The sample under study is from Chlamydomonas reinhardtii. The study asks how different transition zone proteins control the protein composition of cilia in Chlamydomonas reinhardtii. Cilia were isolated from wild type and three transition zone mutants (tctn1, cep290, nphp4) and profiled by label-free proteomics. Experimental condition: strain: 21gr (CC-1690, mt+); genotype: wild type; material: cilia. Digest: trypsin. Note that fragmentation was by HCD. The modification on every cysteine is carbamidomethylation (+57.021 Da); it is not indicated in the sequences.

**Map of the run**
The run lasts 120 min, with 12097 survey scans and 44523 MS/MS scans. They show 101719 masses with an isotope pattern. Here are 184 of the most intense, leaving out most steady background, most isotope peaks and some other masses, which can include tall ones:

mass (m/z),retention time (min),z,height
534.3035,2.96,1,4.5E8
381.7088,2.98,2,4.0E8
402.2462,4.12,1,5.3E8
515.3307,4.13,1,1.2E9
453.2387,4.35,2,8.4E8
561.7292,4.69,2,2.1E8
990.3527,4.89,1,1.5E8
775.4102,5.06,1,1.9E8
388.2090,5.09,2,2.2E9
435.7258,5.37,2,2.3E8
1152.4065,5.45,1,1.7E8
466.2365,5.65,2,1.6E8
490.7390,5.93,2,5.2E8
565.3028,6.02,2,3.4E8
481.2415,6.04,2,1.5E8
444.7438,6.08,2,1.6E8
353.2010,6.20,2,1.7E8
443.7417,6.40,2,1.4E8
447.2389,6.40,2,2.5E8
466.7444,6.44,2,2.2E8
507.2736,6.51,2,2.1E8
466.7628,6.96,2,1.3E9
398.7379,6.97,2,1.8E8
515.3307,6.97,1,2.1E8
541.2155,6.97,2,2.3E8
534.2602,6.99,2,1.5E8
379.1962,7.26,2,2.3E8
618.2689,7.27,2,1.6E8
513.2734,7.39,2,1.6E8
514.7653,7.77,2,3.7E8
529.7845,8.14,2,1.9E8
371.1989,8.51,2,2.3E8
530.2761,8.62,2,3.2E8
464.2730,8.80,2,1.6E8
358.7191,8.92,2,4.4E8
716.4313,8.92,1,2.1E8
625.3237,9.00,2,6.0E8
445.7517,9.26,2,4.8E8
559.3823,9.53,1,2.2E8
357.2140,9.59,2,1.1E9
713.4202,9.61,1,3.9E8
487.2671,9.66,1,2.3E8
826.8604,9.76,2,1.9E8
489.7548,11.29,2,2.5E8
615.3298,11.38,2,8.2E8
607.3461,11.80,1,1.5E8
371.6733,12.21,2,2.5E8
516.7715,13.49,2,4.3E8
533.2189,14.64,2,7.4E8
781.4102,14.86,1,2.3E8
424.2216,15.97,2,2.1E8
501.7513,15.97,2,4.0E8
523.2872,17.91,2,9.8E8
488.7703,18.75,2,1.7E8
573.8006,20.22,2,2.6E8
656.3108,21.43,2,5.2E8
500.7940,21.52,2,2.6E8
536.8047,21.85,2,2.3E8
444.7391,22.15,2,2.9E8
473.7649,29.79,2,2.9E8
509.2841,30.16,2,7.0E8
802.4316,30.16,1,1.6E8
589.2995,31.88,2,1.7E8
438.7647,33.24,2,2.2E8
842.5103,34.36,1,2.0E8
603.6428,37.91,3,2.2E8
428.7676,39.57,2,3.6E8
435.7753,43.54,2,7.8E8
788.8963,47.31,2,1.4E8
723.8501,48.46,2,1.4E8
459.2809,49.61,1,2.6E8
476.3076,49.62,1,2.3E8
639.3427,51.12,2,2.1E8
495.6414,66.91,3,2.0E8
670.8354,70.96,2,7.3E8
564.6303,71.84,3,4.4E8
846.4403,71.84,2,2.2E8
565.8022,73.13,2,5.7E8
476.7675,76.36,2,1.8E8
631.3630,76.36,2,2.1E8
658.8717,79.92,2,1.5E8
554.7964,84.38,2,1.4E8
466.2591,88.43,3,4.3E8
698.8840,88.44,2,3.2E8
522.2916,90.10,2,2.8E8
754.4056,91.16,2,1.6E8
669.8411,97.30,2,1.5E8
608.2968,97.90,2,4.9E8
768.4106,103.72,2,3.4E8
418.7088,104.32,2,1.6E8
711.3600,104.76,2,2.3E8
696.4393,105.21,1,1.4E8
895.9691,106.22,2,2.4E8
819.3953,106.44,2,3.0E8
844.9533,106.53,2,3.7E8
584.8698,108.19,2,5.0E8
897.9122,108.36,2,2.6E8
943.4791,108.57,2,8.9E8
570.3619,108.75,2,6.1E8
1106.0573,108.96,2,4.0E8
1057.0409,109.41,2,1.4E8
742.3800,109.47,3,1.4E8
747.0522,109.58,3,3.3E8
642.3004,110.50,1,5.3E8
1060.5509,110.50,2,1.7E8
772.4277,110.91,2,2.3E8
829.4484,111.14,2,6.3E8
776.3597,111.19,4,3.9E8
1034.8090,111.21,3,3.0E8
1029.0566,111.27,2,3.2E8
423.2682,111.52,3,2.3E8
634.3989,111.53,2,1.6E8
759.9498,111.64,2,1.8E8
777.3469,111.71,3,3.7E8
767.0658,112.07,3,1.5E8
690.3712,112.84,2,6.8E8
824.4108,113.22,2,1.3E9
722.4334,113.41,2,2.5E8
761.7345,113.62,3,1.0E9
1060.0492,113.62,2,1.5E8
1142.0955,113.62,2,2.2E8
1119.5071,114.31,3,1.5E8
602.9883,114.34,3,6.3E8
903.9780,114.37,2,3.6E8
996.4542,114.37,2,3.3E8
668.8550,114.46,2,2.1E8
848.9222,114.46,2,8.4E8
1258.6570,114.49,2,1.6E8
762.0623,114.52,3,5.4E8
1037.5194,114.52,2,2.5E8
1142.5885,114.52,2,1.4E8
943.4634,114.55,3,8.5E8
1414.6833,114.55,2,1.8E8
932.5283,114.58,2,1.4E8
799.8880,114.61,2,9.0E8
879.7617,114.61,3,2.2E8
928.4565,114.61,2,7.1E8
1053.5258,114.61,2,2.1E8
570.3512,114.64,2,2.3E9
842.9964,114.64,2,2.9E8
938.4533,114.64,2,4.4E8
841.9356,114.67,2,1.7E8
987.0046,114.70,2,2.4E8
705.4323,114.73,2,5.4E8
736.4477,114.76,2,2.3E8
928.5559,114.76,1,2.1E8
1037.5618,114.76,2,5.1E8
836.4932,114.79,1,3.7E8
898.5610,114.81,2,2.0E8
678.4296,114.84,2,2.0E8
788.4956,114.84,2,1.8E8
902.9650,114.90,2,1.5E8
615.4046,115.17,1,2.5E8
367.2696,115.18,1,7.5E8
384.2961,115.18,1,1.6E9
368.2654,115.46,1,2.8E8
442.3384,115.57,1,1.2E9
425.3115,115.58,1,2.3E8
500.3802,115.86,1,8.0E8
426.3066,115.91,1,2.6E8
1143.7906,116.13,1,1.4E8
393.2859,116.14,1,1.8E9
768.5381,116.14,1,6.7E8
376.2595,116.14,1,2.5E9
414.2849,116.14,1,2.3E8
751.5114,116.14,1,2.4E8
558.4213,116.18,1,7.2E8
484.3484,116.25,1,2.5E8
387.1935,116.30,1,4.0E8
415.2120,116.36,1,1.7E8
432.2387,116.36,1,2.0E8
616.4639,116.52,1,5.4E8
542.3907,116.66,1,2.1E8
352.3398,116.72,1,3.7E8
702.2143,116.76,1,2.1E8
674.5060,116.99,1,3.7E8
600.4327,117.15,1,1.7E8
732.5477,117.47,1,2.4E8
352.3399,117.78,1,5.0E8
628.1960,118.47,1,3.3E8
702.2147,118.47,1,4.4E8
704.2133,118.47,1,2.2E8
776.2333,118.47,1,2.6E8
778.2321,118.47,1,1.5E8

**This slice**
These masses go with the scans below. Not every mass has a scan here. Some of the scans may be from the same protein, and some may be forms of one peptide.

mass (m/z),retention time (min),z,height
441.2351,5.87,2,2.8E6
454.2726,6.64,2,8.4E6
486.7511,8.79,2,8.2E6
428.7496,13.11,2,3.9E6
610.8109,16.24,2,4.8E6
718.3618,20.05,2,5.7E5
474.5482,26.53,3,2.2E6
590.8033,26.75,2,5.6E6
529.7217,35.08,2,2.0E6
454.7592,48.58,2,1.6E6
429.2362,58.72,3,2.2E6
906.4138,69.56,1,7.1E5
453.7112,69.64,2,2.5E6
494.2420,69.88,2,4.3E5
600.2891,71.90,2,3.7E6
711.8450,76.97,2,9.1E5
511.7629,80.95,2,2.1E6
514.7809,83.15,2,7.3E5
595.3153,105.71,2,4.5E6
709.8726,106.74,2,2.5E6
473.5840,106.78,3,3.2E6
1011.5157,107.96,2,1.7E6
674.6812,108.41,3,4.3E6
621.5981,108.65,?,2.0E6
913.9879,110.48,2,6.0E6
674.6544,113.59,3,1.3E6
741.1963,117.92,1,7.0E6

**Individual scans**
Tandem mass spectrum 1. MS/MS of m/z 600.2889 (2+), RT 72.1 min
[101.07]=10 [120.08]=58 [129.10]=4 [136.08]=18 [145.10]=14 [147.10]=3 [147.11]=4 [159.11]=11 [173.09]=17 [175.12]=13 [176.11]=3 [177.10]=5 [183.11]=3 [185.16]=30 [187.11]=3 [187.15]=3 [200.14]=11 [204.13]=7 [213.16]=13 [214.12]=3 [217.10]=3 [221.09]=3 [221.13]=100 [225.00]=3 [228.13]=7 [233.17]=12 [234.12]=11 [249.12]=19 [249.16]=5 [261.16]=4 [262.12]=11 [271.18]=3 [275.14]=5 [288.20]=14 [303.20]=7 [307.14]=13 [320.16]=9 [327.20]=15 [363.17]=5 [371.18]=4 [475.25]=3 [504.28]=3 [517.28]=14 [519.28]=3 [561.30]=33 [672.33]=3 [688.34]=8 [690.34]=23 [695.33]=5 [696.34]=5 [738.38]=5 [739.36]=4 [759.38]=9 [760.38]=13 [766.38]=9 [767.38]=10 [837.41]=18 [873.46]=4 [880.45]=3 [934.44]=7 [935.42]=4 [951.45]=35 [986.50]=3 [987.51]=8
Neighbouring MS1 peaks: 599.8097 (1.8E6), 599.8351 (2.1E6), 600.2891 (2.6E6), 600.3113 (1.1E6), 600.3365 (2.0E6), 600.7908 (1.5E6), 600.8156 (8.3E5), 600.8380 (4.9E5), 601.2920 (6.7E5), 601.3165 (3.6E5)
Matches:
1. TFNFEGSEIR, probability 99%
Protein: Dynein axonemal heavy chain 7 (CHLRE_02g141606v5, A0A2K3E486)
Fragment matches: 120.08: imm F, 175.12: y1, 221.13: a2, 234.12: internal-FN-CO, 249.12: b2, 262.12: internal-FN, 271.18: y2-NH3, 288.20: y2, 363.17: b3, 504.28: y4, 561.30: y5, 672.33: y6-H2O, 690.34: y6, 837.41: y7, 934.44: y8-NH3, 951.45: y8
Looks chimeric with: TAFIAGYGDVGK, charge 2, m/z 599.81; its peaks: 147.11: y1, 173.09: b2, 204.13: y2, 303.20: y3, 320.16: b3, 475.25: y5, 695.33: y7, 766.38: y8

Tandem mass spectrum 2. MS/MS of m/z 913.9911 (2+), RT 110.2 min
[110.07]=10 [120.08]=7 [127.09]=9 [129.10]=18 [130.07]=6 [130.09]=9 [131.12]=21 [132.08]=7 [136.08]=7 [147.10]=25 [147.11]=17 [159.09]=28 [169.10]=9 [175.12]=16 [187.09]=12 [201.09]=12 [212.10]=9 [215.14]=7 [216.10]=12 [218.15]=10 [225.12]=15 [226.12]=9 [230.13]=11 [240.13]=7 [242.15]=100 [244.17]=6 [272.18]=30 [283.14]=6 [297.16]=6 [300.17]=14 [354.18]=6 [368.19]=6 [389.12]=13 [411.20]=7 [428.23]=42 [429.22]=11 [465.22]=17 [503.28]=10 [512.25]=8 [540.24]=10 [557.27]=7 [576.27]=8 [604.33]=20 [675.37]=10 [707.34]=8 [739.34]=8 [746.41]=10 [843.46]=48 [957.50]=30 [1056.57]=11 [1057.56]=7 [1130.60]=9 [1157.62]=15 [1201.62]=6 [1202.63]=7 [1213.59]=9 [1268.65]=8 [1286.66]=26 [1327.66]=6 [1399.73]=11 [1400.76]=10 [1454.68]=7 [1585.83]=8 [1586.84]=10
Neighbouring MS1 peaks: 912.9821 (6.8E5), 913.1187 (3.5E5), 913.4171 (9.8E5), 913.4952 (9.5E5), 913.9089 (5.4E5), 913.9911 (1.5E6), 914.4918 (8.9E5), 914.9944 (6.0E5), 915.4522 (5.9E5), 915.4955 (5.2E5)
Matches:
1. IQWIETVNPAATGAVEK, probability 99%
Protein: Dynein axonemal heavy chain 7 (CHLRE_02g141606v5, A0A2K3E486)
Fragment matches: 129.10: y1-H2O, 130.09: y1-NH3, 147.11: y1, 159.09: imm W, 169.10: internal-PA, 212.10: internal-NP, 225.12: b2-NH3, 240.13: internal-PAA, 242.15: b2, 272.18: internal-WI-CO, 283.14: internal-NPA, 300.17: internal-WI, 354.18: internal-NPAA, 411.20: b3-NH3, 428.23: b3, 503.28: y5, 557.27: internal-QWIE, 604.33: y6, 675.37: y7, 746.41: y8, 843.46: y9, 957.50: y10, 1056.57: y11, 1157.62: y12, 1268.65: y13-H2O, 1286.66: y13, 1399.73: y14, 1585.83: y15, 1586.84: y15 13C

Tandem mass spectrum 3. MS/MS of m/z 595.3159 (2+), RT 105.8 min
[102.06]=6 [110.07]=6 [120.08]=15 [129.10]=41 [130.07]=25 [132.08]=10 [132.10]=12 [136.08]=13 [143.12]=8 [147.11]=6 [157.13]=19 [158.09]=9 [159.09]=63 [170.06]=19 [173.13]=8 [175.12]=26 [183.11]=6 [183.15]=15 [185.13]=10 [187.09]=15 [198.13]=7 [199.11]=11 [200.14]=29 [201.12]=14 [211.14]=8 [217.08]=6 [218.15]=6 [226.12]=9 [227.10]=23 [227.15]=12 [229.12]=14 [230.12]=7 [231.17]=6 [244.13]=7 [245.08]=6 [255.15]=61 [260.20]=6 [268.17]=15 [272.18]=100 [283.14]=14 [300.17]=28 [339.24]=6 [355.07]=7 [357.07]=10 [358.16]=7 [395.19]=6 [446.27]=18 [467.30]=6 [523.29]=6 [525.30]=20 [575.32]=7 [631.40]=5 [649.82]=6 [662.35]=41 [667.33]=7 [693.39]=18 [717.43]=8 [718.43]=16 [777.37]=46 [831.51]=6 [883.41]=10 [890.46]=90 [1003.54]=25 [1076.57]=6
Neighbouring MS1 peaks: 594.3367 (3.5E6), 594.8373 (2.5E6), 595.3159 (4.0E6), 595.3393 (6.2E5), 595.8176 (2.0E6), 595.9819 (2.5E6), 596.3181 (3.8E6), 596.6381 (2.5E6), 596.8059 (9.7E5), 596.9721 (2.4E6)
Matches:
1. WLLDSESAIR, probability 99%
Protein: Dynein axonemal heavy chain 7 (CHLRE_02g141606v5, A0A2K3E486)
Fragment matches: 102.06: imm E, 157.13: internal-AI-CO, 158.09: y1-NH3, 159.09: imm W, 175.12: y1, 185.13: internal-AI, 201.12: internal-LD-CO, 217.08: internal-SE, 229.12: internal-LD, 272.18: a2, 300.17: b2, 446.27: y4, 575.32: y5, 662.35: y6, 777.37: y7, 890.46: y8, 1003.54: y9

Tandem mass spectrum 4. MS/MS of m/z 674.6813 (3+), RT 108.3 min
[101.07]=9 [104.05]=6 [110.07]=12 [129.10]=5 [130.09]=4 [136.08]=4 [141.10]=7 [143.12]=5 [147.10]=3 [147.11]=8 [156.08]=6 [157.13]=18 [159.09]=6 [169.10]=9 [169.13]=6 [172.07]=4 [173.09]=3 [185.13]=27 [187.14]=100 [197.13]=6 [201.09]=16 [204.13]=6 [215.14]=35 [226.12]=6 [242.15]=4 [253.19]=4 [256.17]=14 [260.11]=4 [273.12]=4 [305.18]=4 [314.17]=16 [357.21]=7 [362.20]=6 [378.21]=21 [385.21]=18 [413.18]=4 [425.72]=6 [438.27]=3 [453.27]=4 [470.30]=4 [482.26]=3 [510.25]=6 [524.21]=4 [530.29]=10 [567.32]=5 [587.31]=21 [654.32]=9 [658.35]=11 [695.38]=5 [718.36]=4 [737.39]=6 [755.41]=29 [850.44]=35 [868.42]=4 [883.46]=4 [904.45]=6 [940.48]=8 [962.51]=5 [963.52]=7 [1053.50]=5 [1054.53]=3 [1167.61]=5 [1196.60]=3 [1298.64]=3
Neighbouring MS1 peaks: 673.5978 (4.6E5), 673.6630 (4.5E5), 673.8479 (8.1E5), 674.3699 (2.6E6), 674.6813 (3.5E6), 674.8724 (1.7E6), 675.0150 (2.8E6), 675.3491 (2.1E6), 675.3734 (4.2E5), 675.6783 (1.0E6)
Matches:
1. TLMGAIHMNLGGAPAGPAGTGK, probability 99%
Protein: Dynein axonemal heavy chain 7 (CHLRE_02g141606v5, A0A2K3E486)
Fragment matches: 104.05: imm M, 110.07: imm H, 129.10: y1-H2O, 130.09: y1-NH3, 141.10: internal-AP-CO, 147.11: y1, 157.13: internal-AI-CO, 169.10: internal-AP, 173.09: y4-NH3++, 185.13: internal-AI, 187.14: a2, 197.13: b2-H2O, 204.13: y2, 215.14: b2, 226.12: internal-GAP, 242.15: internal-GAI, 260.11: internal-MGA, 305.18: y3, 362.20: y4, 378.21: y9++, 530.29: y6, 658.35: y8, 718.36: b15++, 737.39: y9-H2O, 755.41: y9, 883.46: y11, 904.45: y20++, 940.48: y12, 1167.61: y14, 1196.60: b12, 1298.64: y15

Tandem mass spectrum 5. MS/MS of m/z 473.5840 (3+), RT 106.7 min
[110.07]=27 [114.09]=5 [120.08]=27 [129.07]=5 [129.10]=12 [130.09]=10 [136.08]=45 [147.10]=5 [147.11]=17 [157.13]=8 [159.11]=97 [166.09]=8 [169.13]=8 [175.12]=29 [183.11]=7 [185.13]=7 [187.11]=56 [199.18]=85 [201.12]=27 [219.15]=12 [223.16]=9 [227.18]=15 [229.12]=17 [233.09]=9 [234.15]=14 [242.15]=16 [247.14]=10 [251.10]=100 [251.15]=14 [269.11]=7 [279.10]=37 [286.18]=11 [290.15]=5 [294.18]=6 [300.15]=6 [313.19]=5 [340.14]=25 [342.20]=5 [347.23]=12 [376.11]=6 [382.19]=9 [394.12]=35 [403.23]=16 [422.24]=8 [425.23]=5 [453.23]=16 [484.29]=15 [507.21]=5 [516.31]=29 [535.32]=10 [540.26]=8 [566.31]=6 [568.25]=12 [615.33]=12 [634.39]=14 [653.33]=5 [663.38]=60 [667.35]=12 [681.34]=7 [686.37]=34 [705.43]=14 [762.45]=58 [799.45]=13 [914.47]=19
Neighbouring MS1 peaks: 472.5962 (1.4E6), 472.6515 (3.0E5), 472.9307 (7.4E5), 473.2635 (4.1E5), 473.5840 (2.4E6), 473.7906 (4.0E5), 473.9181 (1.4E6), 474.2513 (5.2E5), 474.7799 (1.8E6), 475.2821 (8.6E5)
Matches:
1. LLDYDIAMHISK, probability 99%
Protein: Dynein axonemal heavy chain 7 (CHLRE_02g141606v5, A0A2K3E486)
Fragment matches: 110.07: imm H, 129.10: y1-H2O, 130.09: y1-NH3, 136.08: imm Y, 147.11: y1, 199.18: a2, 227.18: b2, 234.15: y2, 300.15: internal-DIA, 340.14: internal-AMH, 342.20: b3, 347.23: y3, 382.19: internal-MHI, 394.12: internal-DYD, 453.23: internal-IAMH, 484.29: y4, 507.21: internal-LDYD, 615.33: y5, 653.33: y11++, 686.37: y6, 799.45: y7, 914.47: y8

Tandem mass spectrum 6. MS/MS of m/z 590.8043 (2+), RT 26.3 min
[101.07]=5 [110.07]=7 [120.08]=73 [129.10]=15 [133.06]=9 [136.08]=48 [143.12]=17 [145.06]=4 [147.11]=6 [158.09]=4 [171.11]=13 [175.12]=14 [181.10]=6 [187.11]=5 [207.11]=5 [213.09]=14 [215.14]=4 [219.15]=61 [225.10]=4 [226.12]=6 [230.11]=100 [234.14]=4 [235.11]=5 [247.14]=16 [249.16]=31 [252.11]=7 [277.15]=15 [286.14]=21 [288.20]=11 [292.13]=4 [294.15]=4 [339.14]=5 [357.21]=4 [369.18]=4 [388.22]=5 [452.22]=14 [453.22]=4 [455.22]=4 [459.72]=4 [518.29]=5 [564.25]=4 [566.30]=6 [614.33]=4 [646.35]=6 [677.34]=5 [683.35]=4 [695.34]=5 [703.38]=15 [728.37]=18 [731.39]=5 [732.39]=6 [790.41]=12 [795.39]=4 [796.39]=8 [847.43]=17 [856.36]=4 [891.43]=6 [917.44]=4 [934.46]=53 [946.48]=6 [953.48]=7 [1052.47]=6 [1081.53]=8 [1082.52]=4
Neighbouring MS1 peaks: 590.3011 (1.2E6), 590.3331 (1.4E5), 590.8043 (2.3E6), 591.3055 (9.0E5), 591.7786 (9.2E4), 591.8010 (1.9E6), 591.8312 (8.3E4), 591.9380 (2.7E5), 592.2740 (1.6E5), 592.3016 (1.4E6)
Matches:
1. VFSGSGGATELR, probability 99%
Protein: Dynein axonemal heavy chain 7 (CHLRE_02g141606v5, A0A2K3E486)
Fragment matches: 120.08: imm F, 158.09: y1-NH3, 175.12: y1, 219.15: a2, 230.11: internal-GAT, 247.14: b2, 288.20: y2, 292.13: internal-FSG, 518.29: y4, 646.35: y6, 703.38: y7, 790.41: y8, 847.43: y9, 934.46: y10, 1081.53: y11

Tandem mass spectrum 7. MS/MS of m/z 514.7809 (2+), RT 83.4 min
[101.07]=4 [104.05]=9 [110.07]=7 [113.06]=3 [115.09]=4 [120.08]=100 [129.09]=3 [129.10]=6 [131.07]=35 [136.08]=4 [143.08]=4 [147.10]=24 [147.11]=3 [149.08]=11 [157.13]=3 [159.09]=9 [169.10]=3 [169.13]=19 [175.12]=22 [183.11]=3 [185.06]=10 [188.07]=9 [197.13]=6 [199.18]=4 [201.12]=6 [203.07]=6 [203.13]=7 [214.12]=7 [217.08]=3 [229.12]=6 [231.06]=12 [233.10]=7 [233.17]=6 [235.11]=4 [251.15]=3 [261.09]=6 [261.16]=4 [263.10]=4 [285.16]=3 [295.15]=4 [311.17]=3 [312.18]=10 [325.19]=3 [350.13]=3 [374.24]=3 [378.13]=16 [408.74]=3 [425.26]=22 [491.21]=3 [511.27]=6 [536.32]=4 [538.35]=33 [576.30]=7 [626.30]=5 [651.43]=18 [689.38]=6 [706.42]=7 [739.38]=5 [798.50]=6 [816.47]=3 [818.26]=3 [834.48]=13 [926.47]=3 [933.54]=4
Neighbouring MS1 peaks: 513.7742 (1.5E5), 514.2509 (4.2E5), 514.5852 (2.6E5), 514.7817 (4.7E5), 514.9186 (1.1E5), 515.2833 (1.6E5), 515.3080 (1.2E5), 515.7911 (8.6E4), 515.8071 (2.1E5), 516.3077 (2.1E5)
Matches:
1. DDFLLLHR, probability 99%
Protein: Dynein axonemal heavy chain 7 (CHLRE_02g141606v5, A0A2K3E486)
Fragment matches: 110.07: imm H, 120.08: imm F, 175.12: y1, 203.07: a2, 231.06: b2, 233.17: internal-FL-CO, 235.11: internal-DF-CO, 251.15: internal-LH, 261.16: internal-FL, 263.10: internal-DF, 295.15: y2-NH3, 312.18: y2, 350.13: a3, 378.13: b3, 425.26: y3, 491.21: b4, 538.35: y4, 651.43: y5, 798.50: y6

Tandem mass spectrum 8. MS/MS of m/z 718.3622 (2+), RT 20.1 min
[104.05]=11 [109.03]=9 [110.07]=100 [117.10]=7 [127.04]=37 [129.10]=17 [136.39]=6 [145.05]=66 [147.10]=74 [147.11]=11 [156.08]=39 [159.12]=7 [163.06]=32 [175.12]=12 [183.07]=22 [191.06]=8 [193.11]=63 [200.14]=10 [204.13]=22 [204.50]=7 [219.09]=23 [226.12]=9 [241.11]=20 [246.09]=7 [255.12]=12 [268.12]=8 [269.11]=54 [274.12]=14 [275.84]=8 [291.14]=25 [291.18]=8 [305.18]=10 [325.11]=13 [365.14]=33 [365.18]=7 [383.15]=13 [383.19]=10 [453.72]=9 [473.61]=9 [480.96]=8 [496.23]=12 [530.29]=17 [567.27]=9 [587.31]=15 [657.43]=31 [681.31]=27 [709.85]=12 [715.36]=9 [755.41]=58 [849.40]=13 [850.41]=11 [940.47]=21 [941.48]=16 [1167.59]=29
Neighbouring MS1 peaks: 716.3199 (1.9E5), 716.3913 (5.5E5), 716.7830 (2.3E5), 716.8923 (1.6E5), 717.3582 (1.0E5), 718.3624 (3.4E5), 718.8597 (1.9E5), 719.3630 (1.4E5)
Compared with scan 4, the neutral mass is about 586.31 Da lighter. The peaks in common include that scan's y1, y2, y3, y6, y9, y12 and y14.
Matches:
1. HMNLGGAPAGPAGTGK, probability 99%
Protein: Dynein axonemal heavy chain 7 (CHLRE_02g141606v5, A0A2K3E486)
Fragment matches: 104.05: imm M, 110.07: imm H, 129.10: y1-H2O, 147.11: y1, 204.13: y2, 226.12: internal-GAP, 241.11: a2, 246.09: internal-MN, 269.11: b2, 305.18: y3, 365.14: b3-H2O, 383.15: b3, 453.72: b10++, 496.23: b4, 530.29: y6, 587.31: y7, 681.31: b7, 709.85: p-NH3++, 755.41: y9, 849.40: b9, 940.47: y12, 1167.59: y14

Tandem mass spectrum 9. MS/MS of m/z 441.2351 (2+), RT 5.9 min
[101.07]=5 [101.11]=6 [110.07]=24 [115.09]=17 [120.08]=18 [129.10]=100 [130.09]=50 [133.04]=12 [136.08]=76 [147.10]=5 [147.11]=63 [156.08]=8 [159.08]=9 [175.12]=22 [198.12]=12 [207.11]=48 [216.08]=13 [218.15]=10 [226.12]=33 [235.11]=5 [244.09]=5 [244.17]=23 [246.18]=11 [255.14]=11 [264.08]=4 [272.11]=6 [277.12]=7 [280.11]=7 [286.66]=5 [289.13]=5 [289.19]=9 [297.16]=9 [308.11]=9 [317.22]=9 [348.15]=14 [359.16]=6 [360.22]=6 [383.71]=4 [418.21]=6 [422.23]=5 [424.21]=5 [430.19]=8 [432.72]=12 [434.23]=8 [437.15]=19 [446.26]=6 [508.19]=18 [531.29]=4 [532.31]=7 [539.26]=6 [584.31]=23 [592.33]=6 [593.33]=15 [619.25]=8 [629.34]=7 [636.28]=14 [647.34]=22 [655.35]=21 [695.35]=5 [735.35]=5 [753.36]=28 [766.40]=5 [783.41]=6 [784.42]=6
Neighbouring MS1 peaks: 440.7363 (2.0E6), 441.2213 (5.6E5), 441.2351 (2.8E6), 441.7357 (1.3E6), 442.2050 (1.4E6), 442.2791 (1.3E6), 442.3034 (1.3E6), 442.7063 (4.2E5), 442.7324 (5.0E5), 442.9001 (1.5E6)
Matches:
1. KCFEAVK, probability 90%
Protein: Dynein axonemal heavy chain 7 (CHLRE_02g141606v5, A0A2K3E486)
Fragment matches: 101.11: a1, 120.08: imm F, 129.10: y1-H2O, 130.09: y1-NH3, 133.04: imm C(cam), 147.11: y1, 246.18: y2, 272.11: b2-NH3, 289.13: b2, 317.22: y3, 348.15: internal-FEA, 432.72: p-NH3++, 437.15: internal-CFE, 446.26: y4, 508.19: internal-CFEA, 593.33: y5, 619.25: b5-NH3, 636.28: b5, 735.35: b6, 753.36: y6

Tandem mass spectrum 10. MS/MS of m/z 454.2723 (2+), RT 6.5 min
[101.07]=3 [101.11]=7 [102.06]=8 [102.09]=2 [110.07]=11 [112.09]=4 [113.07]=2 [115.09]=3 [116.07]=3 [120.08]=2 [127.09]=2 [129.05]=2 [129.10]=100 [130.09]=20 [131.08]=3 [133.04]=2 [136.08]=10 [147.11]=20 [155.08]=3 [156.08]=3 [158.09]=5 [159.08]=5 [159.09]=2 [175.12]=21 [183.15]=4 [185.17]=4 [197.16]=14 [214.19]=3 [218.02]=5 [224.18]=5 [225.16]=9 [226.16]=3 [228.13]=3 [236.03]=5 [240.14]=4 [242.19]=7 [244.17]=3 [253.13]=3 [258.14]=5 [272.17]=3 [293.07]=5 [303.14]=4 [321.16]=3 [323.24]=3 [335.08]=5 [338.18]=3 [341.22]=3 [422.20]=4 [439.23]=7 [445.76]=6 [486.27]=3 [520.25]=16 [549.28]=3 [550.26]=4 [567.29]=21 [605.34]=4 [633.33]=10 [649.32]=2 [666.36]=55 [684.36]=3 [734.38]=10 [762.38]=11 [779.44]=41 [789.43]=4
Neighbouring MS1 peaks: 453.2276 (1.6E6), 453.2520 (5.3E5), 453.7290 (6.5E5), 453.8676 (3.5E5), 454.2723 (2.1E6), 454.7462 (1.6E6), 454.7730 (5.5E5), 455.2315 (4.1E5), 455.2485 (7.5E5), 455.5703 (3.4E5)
Matches:
1. KLVQTYR, probability 99%
Protein: Dynein axonemal heavy chain 7 (CHLRE_02g141606v5, A0A2K3E486)
Fragment matches: 101.07: imm Q, 101.11: a1, 112.09: imm R-NH3, 136.08: imm Y, 158.09: y1-NH3, 175.12: y1, 214.19: a2, 224.18: b2-H2O, 225.16: b2-NH3, 226.16: b4-H2O++, 228.13: internal-VQ, 242.19: b2, 321.16: y2-NH3, 323.24: b3-H2O, 338.18: y2, 422.20: y3-NH3, 439.23: y3, 445.76: p-NH3++, 549.28: y4-H2O, 550.26: y4-NH3, 567.29: y4, 649.32: y5-NH3, 666.36: y5, 779.44: y6

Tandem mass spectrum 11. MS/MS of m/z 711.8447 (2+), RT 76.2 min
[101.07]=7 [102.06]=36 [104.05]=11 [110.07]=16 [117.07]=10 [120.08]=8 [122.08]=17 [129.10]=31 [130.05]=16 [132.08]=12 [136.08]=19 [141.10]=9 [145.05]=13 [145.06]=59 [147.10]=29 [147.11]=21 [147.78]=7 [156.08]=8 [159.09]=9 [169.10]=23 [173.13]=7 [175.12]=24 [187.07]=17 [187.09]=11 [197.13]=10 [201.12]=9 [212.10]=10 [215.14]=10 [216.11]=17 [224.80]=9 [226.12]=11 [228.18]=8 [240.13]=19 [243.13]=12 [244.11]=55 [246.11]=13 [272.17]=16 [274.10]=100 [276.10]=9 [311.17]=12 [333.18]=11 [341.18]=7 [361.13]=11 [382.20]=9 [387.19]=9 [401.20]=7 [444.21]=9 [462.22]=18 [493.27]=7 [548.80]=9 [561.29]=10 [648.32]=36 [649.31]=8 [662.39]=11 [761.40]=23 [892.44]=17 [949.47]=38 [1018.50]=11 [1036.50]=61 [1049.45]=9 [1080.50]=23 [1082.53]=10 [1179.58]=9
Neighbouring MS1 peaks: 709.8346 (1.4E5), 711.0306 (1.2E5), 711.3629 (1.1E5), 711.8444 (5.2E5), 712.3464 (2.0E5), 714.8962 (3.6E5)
Matches:
1. SGEISGMLSVEGEK, probability 99%
Protein: Dynein axonemal heavy chain 7 (CHLRE_02g141606v5, A0A2K3E486)
Fragment matches: 102.06: imm E, 104.05: imm M, 117.07: a2, 129.10: y1-H2O, 145.06: b2, 147.11: y1, 173.13: internal-IS-CO, 187.07: internal-GE, 201.12: internal-IS, 215.14: internal-EI-CO, 243.13: internal-EI, 246.11: a3, 274.10: b3, 276.10: internal-SGM, 333.18: y3, 387.19: b4, 444.21: y4-H2O, 462.22: y4, 561.29: y5, 648.32: y6, 761.40: y7, 892.44: y8, 949.47: y9, 1036.50: y10

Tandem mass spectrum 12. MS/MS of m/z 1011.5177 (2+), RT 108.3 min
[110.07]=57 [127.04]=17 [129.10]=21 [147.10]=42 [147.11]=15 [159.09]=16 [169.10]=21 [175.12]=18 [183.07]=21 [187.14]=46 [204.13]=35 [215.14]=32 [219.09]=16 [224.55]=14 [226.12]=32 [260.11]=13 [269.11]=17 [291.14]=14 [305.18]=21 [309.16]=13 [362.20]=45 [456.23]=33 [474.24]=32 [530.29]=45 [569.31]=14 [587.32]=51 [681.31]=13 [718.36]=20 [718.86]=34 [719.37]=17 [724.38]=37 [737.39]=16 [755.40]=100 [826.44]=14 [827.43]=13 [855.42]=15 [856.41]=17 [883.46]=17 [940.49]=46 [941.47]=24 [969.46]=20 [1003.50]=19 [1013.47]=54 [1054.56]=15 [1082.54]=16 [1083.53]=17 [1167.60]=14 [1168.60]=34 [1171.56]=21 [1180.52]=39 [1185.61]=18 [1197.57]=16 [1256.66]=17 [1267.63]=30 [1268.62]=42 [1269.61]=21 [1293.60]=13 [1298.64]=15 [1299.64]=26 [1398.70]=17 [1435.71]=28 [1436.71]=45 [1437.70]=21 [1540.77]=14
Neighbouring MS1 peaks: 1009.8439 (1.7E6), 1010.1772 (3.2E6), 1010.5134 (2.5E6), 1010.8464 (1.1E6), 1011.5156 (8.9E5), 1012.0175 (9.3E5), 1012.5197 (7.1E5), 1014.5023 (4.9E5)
Same neutral mass as scan 4, at another charge and at about the same time. Shared peaks include that scan's y3, y4, y6, y9, y11, y12, y14 and y15.
Matches:
1. TLMGAIHMNLGGAPAGPAGTGK, probability 99%
Protein: Dynein axonemal heavy chain 7 (CHLRE_02g141606v5, A0A2K3E486)
Fragment matches: 110.07: imm H, 129.10: y1-H2O, 147.11: y1, 169.10: internal-AP, 187.14: a2, 204.13: y2, 215.14: b2, 226.12: internal-GAP, 260.11: internal-MGA, 269.11: internal-HM, 305.18: y3, 362.20: y4, 456.23: b5-H2O, 474.24: b5, 530.29: y6, 569.31: b6-H2O, 587.32: b6, 718.36: b15++, 724.38: b7, 737.39: y9-H2O, 755.40: y9, 826.44: y10, 855.42: b8, 883.46: y11, 940.49: y12, 941.47: a9, 969.46: b9, 1054.56: a10, 1082.54: b10, 1167.60: y14, 1267.63: b13, 1298.64: y15, 1435.71: b15, 1436.71: b15 13C

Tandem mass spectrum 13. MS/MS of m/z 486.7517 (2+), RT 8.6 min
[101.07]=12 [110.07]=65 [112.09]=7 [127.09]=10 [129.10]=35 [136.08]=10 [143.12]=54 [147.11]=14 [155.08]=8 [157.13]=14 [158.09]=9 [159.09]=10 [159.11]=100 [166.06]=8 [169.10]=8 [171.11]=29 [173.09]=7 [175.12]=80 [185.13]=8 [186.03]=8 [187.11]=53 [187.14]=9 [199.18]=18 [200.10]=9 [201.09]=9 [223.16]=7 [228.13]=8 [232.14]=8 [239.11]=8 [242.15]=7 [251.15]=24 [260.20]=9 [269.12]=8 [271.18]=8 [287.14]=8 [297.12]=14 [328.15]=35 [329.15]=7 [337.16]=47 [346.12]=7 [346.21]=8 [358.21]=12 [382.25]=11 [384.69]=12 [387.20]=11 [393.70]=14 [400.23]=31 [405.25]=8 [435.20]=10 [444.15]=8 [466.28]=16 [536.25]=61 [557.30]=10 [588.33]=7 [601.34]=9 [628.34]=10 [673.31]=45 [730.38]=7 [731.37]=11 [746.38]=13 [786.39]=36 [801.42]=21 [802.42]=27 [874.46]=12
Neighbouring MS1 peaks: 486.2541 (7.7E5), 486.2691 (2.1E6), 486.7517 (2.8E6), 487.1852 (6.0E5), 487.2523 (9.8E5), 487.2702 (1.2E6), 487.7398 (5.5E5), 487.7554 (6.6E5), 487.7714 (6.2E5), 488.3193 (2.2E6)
Matches:
1. SVLHTMER, probability 99%
Protein: Dynein axonemal heavy chain 7 (CHLRE_02g141606v5, A0A2K3E486)
Fragment matches: 110.07: imm H, 112.09: imm R-NH3, 158.09: y1-NH3, 159.11: a2, 169.10: b2-H2O, 175.12: y1, 187.11: b2, 223.16: internal-LH-CO, 239.11: internal-HT, 251.15: internal-LH, 287.14: y2-NH3, 328.15: y5-H2O++, 337.16: y5++, 384.69: y6-H2O++, 393.70: y6++, 435.20: y3, 536.25: y4, 673.31: y5, 786.39: y6

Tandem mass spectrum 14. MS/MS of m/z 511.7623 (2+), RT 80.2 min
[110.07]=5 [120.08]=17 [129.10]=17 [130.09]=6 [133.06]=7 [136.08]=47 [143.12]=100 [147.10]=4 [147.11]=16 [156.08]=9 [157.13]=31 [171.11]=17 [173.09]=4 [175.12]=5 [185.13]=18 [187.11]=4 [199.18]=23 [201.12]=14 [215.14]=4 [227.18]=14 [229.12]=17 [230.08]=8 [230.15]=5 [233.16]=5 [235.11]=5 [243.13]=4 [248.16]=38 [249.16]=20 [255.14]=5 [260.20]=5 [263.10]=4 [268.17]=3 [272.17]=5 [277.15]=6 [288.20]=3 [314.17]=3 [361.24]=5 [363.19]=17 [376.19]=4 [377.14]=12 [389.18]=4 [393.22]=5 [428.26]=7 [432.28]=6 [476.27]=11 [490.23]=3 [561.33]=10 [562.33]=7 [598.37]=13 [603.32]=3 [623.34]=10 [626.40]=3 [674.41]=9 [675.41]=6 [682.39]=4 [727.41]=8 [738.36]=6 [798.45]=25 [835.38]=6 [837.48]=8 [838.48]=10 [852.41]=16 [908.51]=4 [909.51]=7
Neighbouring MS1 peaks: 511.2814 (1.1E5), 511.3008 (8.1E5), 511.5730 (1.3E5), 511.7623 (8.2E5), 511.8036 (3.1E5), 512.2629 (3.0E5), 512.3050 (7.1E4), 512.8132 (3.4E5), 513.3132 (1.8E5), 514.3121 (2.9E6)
Matches:
1. GLNDFLDTK, probability 99%
Protein: Dynein axonemal heavy chain 7 (CHLRE_02g141606v5, A0A2K3E486)
Fragment matches: 120.08: imm F, 129.10: y1-H2O, 130.09: y1-NH3, 143.12: a2, 147.11: y1, 171.11: b2, 230.15: y2-H2O, 248.16: y2, 363.19: y3, 376.19: internal-DFL, 377.14: internal-NDF, 476.27: y4, 490.23: internal-LNDF, 623.34: y5, 738.36: y6, 835.38: y7-NH3, 852.41: y7
Looks chimeric with: LAYLEATLK, charge 2, m/z 511.30; its peaks: 185.13: b2, 260.20: y2, 361.24: y3, 432.28: y4, 837.48: y7, 908.51: y8

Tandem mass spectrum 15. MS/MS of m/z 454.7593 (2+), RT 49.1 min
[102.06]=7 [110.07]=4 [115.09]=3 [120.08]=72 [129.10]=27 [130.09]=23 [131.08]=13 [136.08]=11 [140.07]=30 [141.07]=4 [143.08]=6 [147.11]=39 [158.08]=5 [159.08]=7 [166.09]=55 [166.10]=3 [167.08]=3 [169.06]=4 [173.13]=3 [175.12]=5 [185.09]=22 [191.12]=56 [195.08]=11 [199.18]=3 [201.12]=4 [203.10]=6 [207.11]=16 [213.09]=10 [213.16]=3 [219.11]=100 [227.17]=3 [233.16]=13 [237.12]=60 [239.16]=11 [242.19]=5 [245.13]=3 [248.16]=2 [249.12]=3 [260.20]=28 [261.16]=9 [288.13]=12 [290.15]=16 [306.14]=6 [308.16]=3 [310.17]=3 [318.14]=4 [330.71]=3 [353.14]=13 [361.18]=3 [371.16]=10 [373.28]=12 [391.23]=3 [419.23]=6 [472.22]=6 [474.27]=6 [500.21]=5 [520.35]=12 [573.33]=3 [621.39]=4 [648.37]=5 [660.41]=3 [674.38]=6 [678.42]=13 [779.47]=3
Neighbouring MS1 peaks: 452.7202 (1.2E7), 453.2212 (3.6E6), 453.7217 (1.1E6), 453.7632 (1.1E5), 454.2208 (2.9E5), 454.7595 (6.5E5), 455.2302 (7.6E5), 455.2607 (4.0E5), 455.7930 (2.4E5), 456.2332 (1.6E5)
Matches:
1. ETGTFILK, probability 99%
Protein: Dynein axonemal heavy chain 7 (CHLRE_02g141606v5, A0A2K3E486)
Fragment matches: 102.06: a1, 120.08: imm F, 129.10: y1-H2O, 130.09: y1-NH3, 147.11: y1, 203.10: a2, 213.09: b2-H2O, 242.19: y2-H2O, 260.20: y2, 288.13: internal-GTF-H2O, 306.14: internal-GTF, 330.71: y6-H2O++, 371.16: b4-H2O, 373.28: y3, 419.23: internal-GTFI, 520.35: y4, 621.39: y5, 660.41: y6-H2O, 678.42: y6, 779.47: y7

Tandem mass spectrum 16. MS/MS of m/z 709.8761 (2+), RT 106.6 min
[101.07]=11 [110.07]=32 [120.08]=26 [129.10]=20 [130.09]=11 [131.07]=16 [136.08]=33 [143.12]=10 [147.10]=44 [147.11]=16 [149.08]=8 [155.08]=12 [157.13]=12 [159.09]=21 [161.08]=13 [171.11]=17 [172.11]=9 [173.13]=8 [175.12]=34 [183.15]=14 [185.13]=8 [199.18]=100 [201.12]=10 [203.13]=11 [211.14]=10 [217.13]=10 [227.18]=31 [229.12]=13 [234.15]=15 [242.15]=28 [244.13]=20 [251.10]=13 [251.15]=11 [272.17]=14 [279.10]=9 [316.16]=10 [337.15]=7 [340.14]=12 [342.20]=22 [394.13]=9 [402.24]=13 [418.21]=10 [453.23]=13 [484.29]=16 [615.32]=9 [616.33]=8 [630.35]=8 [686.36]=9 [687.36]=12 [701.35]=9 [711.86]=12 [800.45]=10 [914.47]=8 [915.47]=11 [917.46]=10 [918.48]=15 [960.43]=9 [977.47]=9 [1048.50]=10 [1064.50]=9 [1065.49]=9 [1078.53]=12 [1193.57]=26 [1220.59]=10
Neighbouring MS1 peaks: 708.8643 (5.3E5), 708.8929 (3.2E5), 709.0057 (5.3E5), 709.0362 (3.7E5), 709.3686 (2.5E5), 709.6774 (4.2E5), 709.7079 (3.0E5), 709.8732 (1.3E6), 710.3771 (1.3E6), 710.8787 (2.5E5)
Same neutral mass as scan 5, at another charge and at about the same time. The peaks in common include scan 5's b2, b3, y1, y2, y4, y5, y6 and y8.
Matches:
1. LLDYDIAMHISK, probability 99%
Protein: Dynein axonemal heavy chain 7 (CHLRE_02g141606v5, A0A2K3E486)
Fragment matches: 110.07: imm H, 129.10: y1-H2O, 130.09: y1-NH3, 136.08: imm Y, 147.11: y1, 199.18: a2, 227.18: b2, 234.15: y2, 340.14: internal-AMH, 342.20: b3, 394.13: internal-DYD, 453.23: internal-IAMH, 484.29: y4, 615.32: y5, 686.36: y6, 701.35: p-NH3++, 914.47: y8, 917.46: b8-H2O

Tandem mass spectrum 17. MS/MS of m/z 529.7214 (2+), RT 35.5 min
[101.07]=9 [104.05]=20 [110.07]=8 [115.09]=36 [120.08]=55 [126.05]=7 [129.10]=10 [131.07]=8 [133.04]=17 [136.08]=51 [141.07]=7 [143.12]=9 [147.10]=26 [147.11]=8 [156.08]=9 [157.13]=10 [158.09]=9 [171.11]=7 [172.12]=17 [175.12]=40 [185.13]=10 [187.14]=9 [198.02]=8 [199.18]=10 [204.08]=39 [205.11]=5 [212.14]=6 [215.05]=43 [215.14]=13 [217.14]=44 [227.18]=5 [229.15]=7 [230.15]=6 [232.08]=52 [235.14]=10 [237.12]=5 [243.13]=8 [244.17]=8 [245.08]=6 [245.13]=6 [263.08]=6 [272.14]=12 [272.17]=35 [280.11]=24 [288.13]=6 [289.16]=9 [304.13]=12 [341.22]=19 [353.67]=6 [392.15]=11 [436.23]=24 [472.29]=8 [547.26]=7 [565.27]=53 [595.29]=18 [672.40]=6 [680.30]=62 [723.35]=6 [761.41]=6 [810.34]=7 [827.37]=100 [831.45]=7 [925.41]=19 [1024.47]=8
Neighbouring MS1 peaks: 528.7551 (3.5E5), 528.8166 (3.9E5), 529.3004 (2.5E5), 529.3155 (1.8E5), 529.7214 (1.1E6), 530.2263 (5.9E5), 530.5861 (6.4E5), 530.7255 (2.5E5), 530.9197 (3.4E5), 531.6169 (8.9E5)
Matches:
1. ACFDEFNR, probability 99%
Protein: Dynein axonemal heavy chain 7 (CHLRE_02g141606v5, A0A2K3E486)
Fragment matches: 120.08: imm F, 133.04: imm C(cam), 158.09: y1-NH3, 175.12: y1, 204.08: a2, 232.08: b2, 245.08: internal-DE, 272.14: y2-NH3, 289.16: y2, 392.15: internal-FDE, 436.23: y3, 547.26: y4-H2O, 565.27: y4, 680.30: y5, 810.34: y6-NH3, 827.37: y6

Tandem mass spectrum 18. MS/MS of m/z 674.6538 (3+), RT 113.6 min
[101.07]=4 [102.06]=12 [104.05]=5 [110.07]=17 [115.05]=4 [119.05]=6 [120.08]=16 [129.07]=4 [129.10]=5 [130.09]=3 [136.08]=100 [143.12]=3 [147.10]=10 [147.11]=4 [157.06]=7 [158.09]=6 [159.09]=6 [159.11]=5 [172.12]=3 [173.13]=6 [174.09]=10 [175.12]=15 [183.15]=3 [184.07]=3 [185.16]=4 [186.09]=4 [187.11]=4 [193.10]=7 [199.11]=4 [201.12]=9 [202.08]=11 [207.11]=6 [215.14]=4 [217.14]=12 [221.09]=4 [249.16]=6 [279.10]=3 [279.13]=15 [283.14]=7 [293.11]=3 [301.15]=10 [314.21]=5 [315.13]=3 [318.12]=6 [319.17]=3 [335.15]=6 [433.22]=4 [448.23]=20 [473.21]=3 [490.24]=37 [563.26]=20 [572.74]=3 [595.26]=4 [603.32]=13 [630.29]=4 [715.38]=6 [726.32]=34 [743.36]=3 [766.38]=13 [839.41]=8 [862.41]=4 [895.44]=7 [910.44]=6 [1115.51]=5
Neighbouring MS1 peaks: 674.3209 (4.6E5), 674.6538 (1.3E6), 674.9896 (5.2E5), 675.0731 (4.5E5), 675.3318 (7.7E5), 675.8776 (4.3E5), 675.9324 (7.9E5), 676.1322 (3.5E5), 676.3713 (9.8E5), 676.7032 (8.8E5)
Matches:
1. MINAEALYGYEYLGNSGR picked at isotope +1, probability 99%
Protein: Dynein axonemal heavy chain 7 (CHLRE_02g141606v5, A0A2K3E486)
Fragment matches: 102.06: imm E, 104.05: imm M, 136.08: imm Y, 158.09: y1-NH3, 175.12: y1, 217.14: a2, 315.13: internal-NAE, 319.17: y3, 433.22: y4, 473.21: y5-NH3, 490.24: y5, 603.32: y6, 630.29: b6, 766.38: y7, 895.44: y8, 1115.51: y10

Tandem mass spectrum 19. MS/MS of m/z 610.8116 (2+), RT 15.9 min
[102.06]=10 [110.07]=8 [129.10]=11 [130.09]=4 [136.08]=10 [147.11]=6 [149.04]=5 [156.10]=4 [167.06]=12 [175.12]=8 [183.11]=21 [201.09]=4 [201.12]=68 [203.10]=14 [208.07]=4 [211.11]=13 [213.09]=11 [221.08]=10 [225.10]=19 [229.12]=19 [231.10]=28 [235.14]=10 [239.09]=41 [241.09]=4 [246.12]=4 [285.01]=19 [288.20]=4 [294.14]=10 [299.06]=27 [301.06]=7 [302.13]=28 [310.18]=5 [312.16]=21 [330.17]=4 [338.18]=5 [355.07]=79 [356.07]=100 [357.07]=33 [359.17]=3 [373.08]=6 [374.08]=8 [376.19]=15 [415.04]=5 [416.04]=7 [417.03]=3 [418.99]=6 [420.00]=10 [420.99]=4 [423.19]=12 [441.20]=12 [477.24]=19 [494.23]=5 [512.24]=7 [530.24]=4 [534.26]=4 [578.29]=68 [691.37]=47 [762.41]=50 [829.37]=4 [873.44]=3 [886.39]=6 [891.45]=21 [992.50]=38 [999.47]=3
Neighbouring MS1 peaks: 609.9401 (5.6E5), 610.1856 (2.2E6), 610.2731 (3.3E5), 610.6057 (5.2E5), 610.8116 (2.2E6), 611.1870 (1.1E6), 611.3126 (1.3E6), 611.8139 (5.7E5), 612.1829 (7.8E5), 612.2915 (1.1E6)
Matches:
1. EVTEAITTGGSR, probability 99%
Protein: Dynein axonemal heavy chain 7 (CHLRE_02g141606v5, A0A2K3E486)
Fragment matches: 102.06: a1, 175.12: y1, 201.09: internal-EA, 201.12: a2, 203.10: internal-TT, 211.11: b2-H2O, 213.09: internal-TE-H2O, 229.12: b2, 231.10: internal-TE, 302.13: internal-TEA, 312.16: b3-H2O, 330.17: b3, 359.17: y4-NH3, 376.19: y4, 441.20: b4-H2O, 477.24: y5, 512.24: b5-H2O, 530.24: b5, 578.29: y6, 691.37: y7, 762.41: y8, 873.44: y9-H2O, 891.45: y9, 992.50: y10

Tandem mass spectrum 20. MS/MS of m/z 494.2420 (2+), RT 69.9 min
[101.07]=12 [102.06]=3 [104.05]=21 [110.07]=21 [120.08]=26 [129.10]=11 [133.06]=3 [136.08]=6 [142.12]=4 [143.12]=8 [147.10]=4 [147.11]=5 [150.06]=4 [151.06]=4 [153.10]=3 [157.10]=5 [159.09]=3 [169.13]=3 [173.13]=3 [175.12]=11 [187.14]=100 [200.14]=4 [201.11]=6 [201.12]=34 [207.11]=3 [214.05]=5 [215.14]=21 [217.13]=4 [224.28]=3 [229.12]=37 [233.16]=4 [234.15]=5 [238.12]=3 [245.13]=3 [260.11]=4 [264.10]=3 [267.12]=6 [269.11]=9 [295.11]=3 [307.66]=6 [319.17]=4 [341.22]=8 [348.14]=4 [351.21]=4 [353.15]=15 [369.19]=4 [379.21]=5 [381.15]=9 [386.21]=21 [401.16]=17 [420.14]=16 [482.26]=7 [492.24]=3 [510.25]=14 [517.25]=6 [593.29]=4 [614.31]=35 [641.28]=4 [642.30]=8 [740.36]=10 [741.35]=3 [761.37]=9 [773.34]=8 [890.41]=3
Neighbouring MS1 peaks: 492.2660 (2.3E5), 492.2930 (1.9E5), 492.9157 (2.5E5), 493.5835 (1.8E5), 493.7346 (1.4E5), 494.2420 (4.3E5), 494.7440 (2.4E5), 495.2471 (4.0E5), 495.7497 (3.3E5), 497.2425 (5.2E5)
Matches:
1. TLMGAIHMN, probability 60%
2. other, probability 40%
Protein: Dynein axonemal heavy chain 7 (CHLRE_02g141606v5, A0A2K3E486), if the peptide is right
Fragment matches: 104.05: imm M, 110.07: imm H, 133.06: y1, 187.14: a2, 215.14: b2, 260.11: internal-MGA, 264.10: y2, 379.21: internal-GAIH, 401.16: y3, 642.30: y6, 773.34: y7

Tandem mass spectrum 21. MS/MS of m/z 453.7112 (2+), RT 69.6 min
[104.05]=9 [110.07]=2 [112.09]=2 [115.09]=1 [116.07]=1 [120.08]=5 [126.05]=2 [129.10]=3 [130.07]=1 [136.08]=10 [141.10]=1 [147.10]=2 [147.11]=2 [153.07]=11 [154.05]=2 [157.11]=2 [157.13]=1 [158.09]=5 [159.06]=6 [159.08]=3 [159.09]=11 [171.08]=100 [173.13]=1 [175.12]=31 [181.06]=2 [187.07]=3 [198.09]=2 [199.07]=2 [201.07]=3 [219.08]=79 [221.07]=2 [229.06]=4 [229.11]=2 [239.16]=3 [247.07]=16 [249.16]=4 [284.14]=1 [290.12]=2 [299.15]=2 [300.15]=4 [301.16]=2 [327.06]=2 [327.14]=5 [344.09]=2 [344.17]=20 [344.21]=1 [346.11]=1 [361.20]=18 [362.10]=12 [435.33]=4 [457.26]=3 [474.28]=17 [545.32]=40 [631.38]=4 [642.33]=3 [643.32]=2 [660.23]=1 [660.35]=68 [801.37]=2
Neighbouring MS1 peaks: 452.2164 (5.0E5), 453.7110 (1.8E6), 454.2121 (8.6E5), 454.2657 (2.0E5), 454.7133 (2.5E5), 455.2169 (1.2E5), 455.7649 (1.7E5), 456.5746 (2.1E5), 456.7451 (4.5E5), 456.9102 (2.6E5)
Matches:
1. DMDAIWR, probability 99%
Protein: Dynein axonemal heavy chain 7 (CHLRE_02g141606v5, A0A2K3E486)
Fragment matches: 104.05: imm M, 112.09: imm R-NH3, 157.11: y1-H2O, 158.09: y1-NH3, 159.08: internal-DA-CO, 159.09: imm W, 175.12: y1, 187.07: internal-DA, 219.08: a2, 229.06: b2-H2O, 247.07: b2, 344.09: b3-H2O, 344.17: y2-NH3, 361.20: y2, 362.10: b3, 457.26: y3-NH3, 474.28: y3, 545.32: y4, 642.33: y5-H2O, 643.32: y5-NH3, 660.35: y5

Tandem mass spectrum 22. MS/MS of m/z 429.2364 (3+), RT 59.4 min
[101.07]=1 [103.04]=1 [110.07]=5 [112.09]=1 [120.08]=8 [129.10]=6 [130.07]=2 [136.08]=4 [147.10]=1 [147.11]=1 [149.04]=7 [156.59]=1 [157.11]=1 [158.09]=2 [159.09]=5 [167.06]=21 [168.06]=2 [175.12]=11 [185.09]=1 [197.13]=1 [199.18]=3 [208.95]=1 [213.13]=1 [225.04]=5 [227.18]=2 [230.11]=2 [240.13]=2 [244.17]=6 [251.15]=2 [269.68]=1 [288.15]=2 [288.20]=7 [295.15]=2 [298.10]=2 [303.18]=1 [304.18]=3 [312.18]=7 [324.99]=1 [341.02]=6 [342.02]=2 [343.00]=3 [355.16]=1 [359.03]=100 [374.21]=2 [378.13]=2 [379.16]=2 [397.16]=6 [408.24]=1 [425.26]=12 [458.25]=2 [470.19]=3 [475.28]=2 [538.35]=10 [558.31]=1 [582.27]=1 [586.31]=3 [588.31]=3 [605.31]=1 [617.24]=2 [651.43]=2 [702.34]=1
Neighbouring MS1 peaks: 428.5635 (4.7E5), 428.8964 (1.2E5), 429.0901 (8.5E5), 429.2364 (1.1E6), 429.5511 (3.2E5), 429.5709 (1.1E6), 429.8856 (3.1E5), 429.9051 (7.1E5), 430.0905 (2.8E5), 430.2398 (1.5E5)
Relative to scan 7, this peptide measures about 257.14 Da heavier. The peaks in common include scan 7's y1, y2, y3, y4 and y5.
Matches:
1. EKDDFLLLHR, probability 99%
Protein: Dynein axonemal heavy chain 7 (CHLRE_02g141606v5, A0A2K3E486)
Fragment matches: 110.07: imm H, 112.09: imm R-NH3, 120.08: imm F, 156.59: y2++, 157.11: y1-H2O, 158.09: y1-NH3, 175.12: y1, 213.13: y3++, 240.13: b2-H2O, 269.68: y4++, 295.15: y2-NH3, 312.18: y2, 355.16: b3-H2O, 378.13: internal-DDF, 408.24: y3-NH3, 425.26: y3, 470.19: b4-H2O, 538.35: y4, 651.43: y5

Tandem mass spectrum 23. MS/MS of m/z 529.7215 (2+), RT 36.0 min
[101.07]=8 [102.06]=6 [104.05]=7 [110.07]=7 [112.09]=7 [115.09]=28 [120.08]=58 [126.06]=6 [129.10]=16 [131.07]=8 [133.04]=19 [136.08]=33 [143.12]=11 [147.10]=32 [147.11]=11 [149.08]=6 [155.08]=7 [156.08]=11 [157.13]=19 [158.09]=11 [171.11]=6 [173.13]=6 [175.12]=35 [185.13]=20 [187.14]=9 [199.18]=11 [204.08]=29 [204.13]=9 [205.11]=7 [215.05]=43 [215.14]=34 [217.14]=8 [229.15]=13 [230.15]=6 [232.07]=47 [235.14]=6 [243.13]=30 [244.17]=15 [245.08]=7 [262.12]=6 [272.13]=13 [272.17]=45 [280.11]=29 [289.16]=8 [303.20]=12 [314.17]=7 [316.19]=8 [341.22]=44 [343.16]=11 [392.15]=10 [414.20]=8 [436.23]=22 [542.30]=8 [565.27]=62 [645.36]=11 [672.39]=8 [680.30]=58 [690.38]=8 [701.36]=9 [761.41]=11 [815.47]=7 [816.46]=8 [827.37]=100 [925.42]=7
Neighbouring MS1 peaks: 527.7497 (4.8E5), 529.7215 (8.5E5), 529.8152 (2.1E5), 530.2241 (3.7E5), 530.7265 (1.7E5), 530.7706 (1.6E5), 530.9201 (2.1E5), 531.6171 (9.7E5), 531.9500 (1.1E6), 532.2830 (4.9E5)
The same precursor as scan 17. Recurring here: that scan's b2, y1, y2, y3, y4, y5 and y6.
Matches:
1. ACFDEFNR, probability 99%
Protein: Dynein axonemal heavy chain 7 (CHLRE_02g141606v5, A0A2K3E486)
Fragment matches: 102.06: imm E, 112.09: imm R-NH3, 120.08: imm F, 133.04: imm C(cam), 158.09: y1-NH3, 175.12: y1, 204.08: a2, 232.07: b2, 272.13: y2-NH3, 289.16: y2, 392.15: internal-FDE, 436.23: y3, 565.27: y4, 680.30: y5, 827.37: y6

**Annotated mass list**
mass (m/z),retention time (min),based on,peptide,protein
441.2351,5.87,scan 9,KCFEAVK,Dynein axonemal heavy chain 7 (A0A2K3E486)
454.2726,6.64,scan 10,KLVQTYR,Dynein axonemal heavy chain 7 (A0A2K3E486)
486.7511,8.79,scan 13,SVLHTMER,Dynein axonemal heavy chain 7 (A0A2K3E486)
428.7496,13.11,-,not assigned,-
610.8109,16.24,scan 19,EVTEAITTGGSR,Dynein axonemal heavy chain 7 (A0A2K3E486)
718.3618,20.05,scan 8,HMNLGGAPAGPAGTGK,Dynein axonemal heavy chain 7 (A0A2K3E486)
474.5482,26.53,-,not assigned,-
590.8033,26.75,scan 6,VFSGSGGATELR,Dynein axonemal heavy chain 7 (A0A2K3E486)
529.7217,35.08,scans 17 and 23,ACFDEFNR,Dynein axonemal heavy chain 7 (A0A2K3E486)
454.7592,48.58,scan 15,ETGTFILK,Dynein axonemal heavy chain 7 (A0A2K3E486)
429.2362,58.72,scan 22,EKDDFLLLHR,Dynein axonemal heavy chain 7 (A0A2K3E486)
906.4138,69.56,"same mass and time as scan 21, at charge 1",DMDAIWR,Dynein axonemal heavy chain 7 (A0A2K3E486)
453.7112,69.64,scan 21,DMDAIWR,Dynein axonemal heavy chain 7 (A0A2K3E486)
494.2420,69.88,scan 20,TLMGAIHMN (uncertain),"Dynein axonemal heavy chain 7 (A0A2K3E486), if the peptide is right"
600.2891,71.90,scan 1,TFNFEGSEIR,Dynein axonemal heavy chain 7 (A0A2K3E486)
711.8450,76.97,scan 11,SGEISGMLSVEGEK,Dynein axonemal heavy chain 7 (A0A2K3E486)
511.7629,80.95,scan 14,GLNDFLDTK,Dynein axonemal heavy chain 7 (A0A2K3E486)
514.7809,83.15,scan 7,DDFLLLHR,Dynein axonemal heavy chain 7 (A0A2K3E486)
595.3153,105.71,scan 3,WLLDSESAIR,Dynein axonemal heavy chain 7 (A0A2K3E486)
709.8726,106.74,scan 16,LLDYDIAMHISK,Dynein axonemal heavy chain 7 (A0A2K3E486)
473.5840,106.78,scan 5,LLDYDIAMHISK,Dynein axonemal heavy chain 7 (A0A2K3E486)
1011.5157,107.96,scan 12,TLMGAIHMNLGGAPAGPAGTGK,Dynein axonemal heavy chain 7 (A0A2K3E486)
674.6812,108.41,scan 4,TLMGAIHMNLGGAPAGPAGTGK,Dynein axonemal heavy chain 7 (A0A2K3E486)
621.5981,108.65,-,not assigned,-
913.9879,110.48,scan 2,IQWIETVNPAATGAVEK,Dynein axonemal heavy chain 7 (A0A2K3E486)
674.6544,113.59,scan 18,MINAEALYGYEYLGNSGR picked at isotope +1,Dynein axonemal heavy chain 7 (A0A2K3E486)
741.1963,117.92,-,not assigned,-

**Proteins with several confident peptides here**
- Scans 1, 2, 3, 4, 5, 6, 7, 8, 9, 10, 11, 12, 13, 14, 15, 16, 17, 18, 19, 21, 22 and 23: 19 peptides of Dynein axonemal heavy chain 7 (CHLRE_02g141606v5, A0A2K3E486). These scans cover residues 583-590, 743-752, 923-934, 993-1004, 1041-1048, 1131-1137, 1175-1183, 1217-1223, 1230-1270, 1312-1323, 1413-1430, 1443-1464, 1507-1514, 1540-1549 and 1610-1616 of its 4152 residues. Scan 20 may belong here too.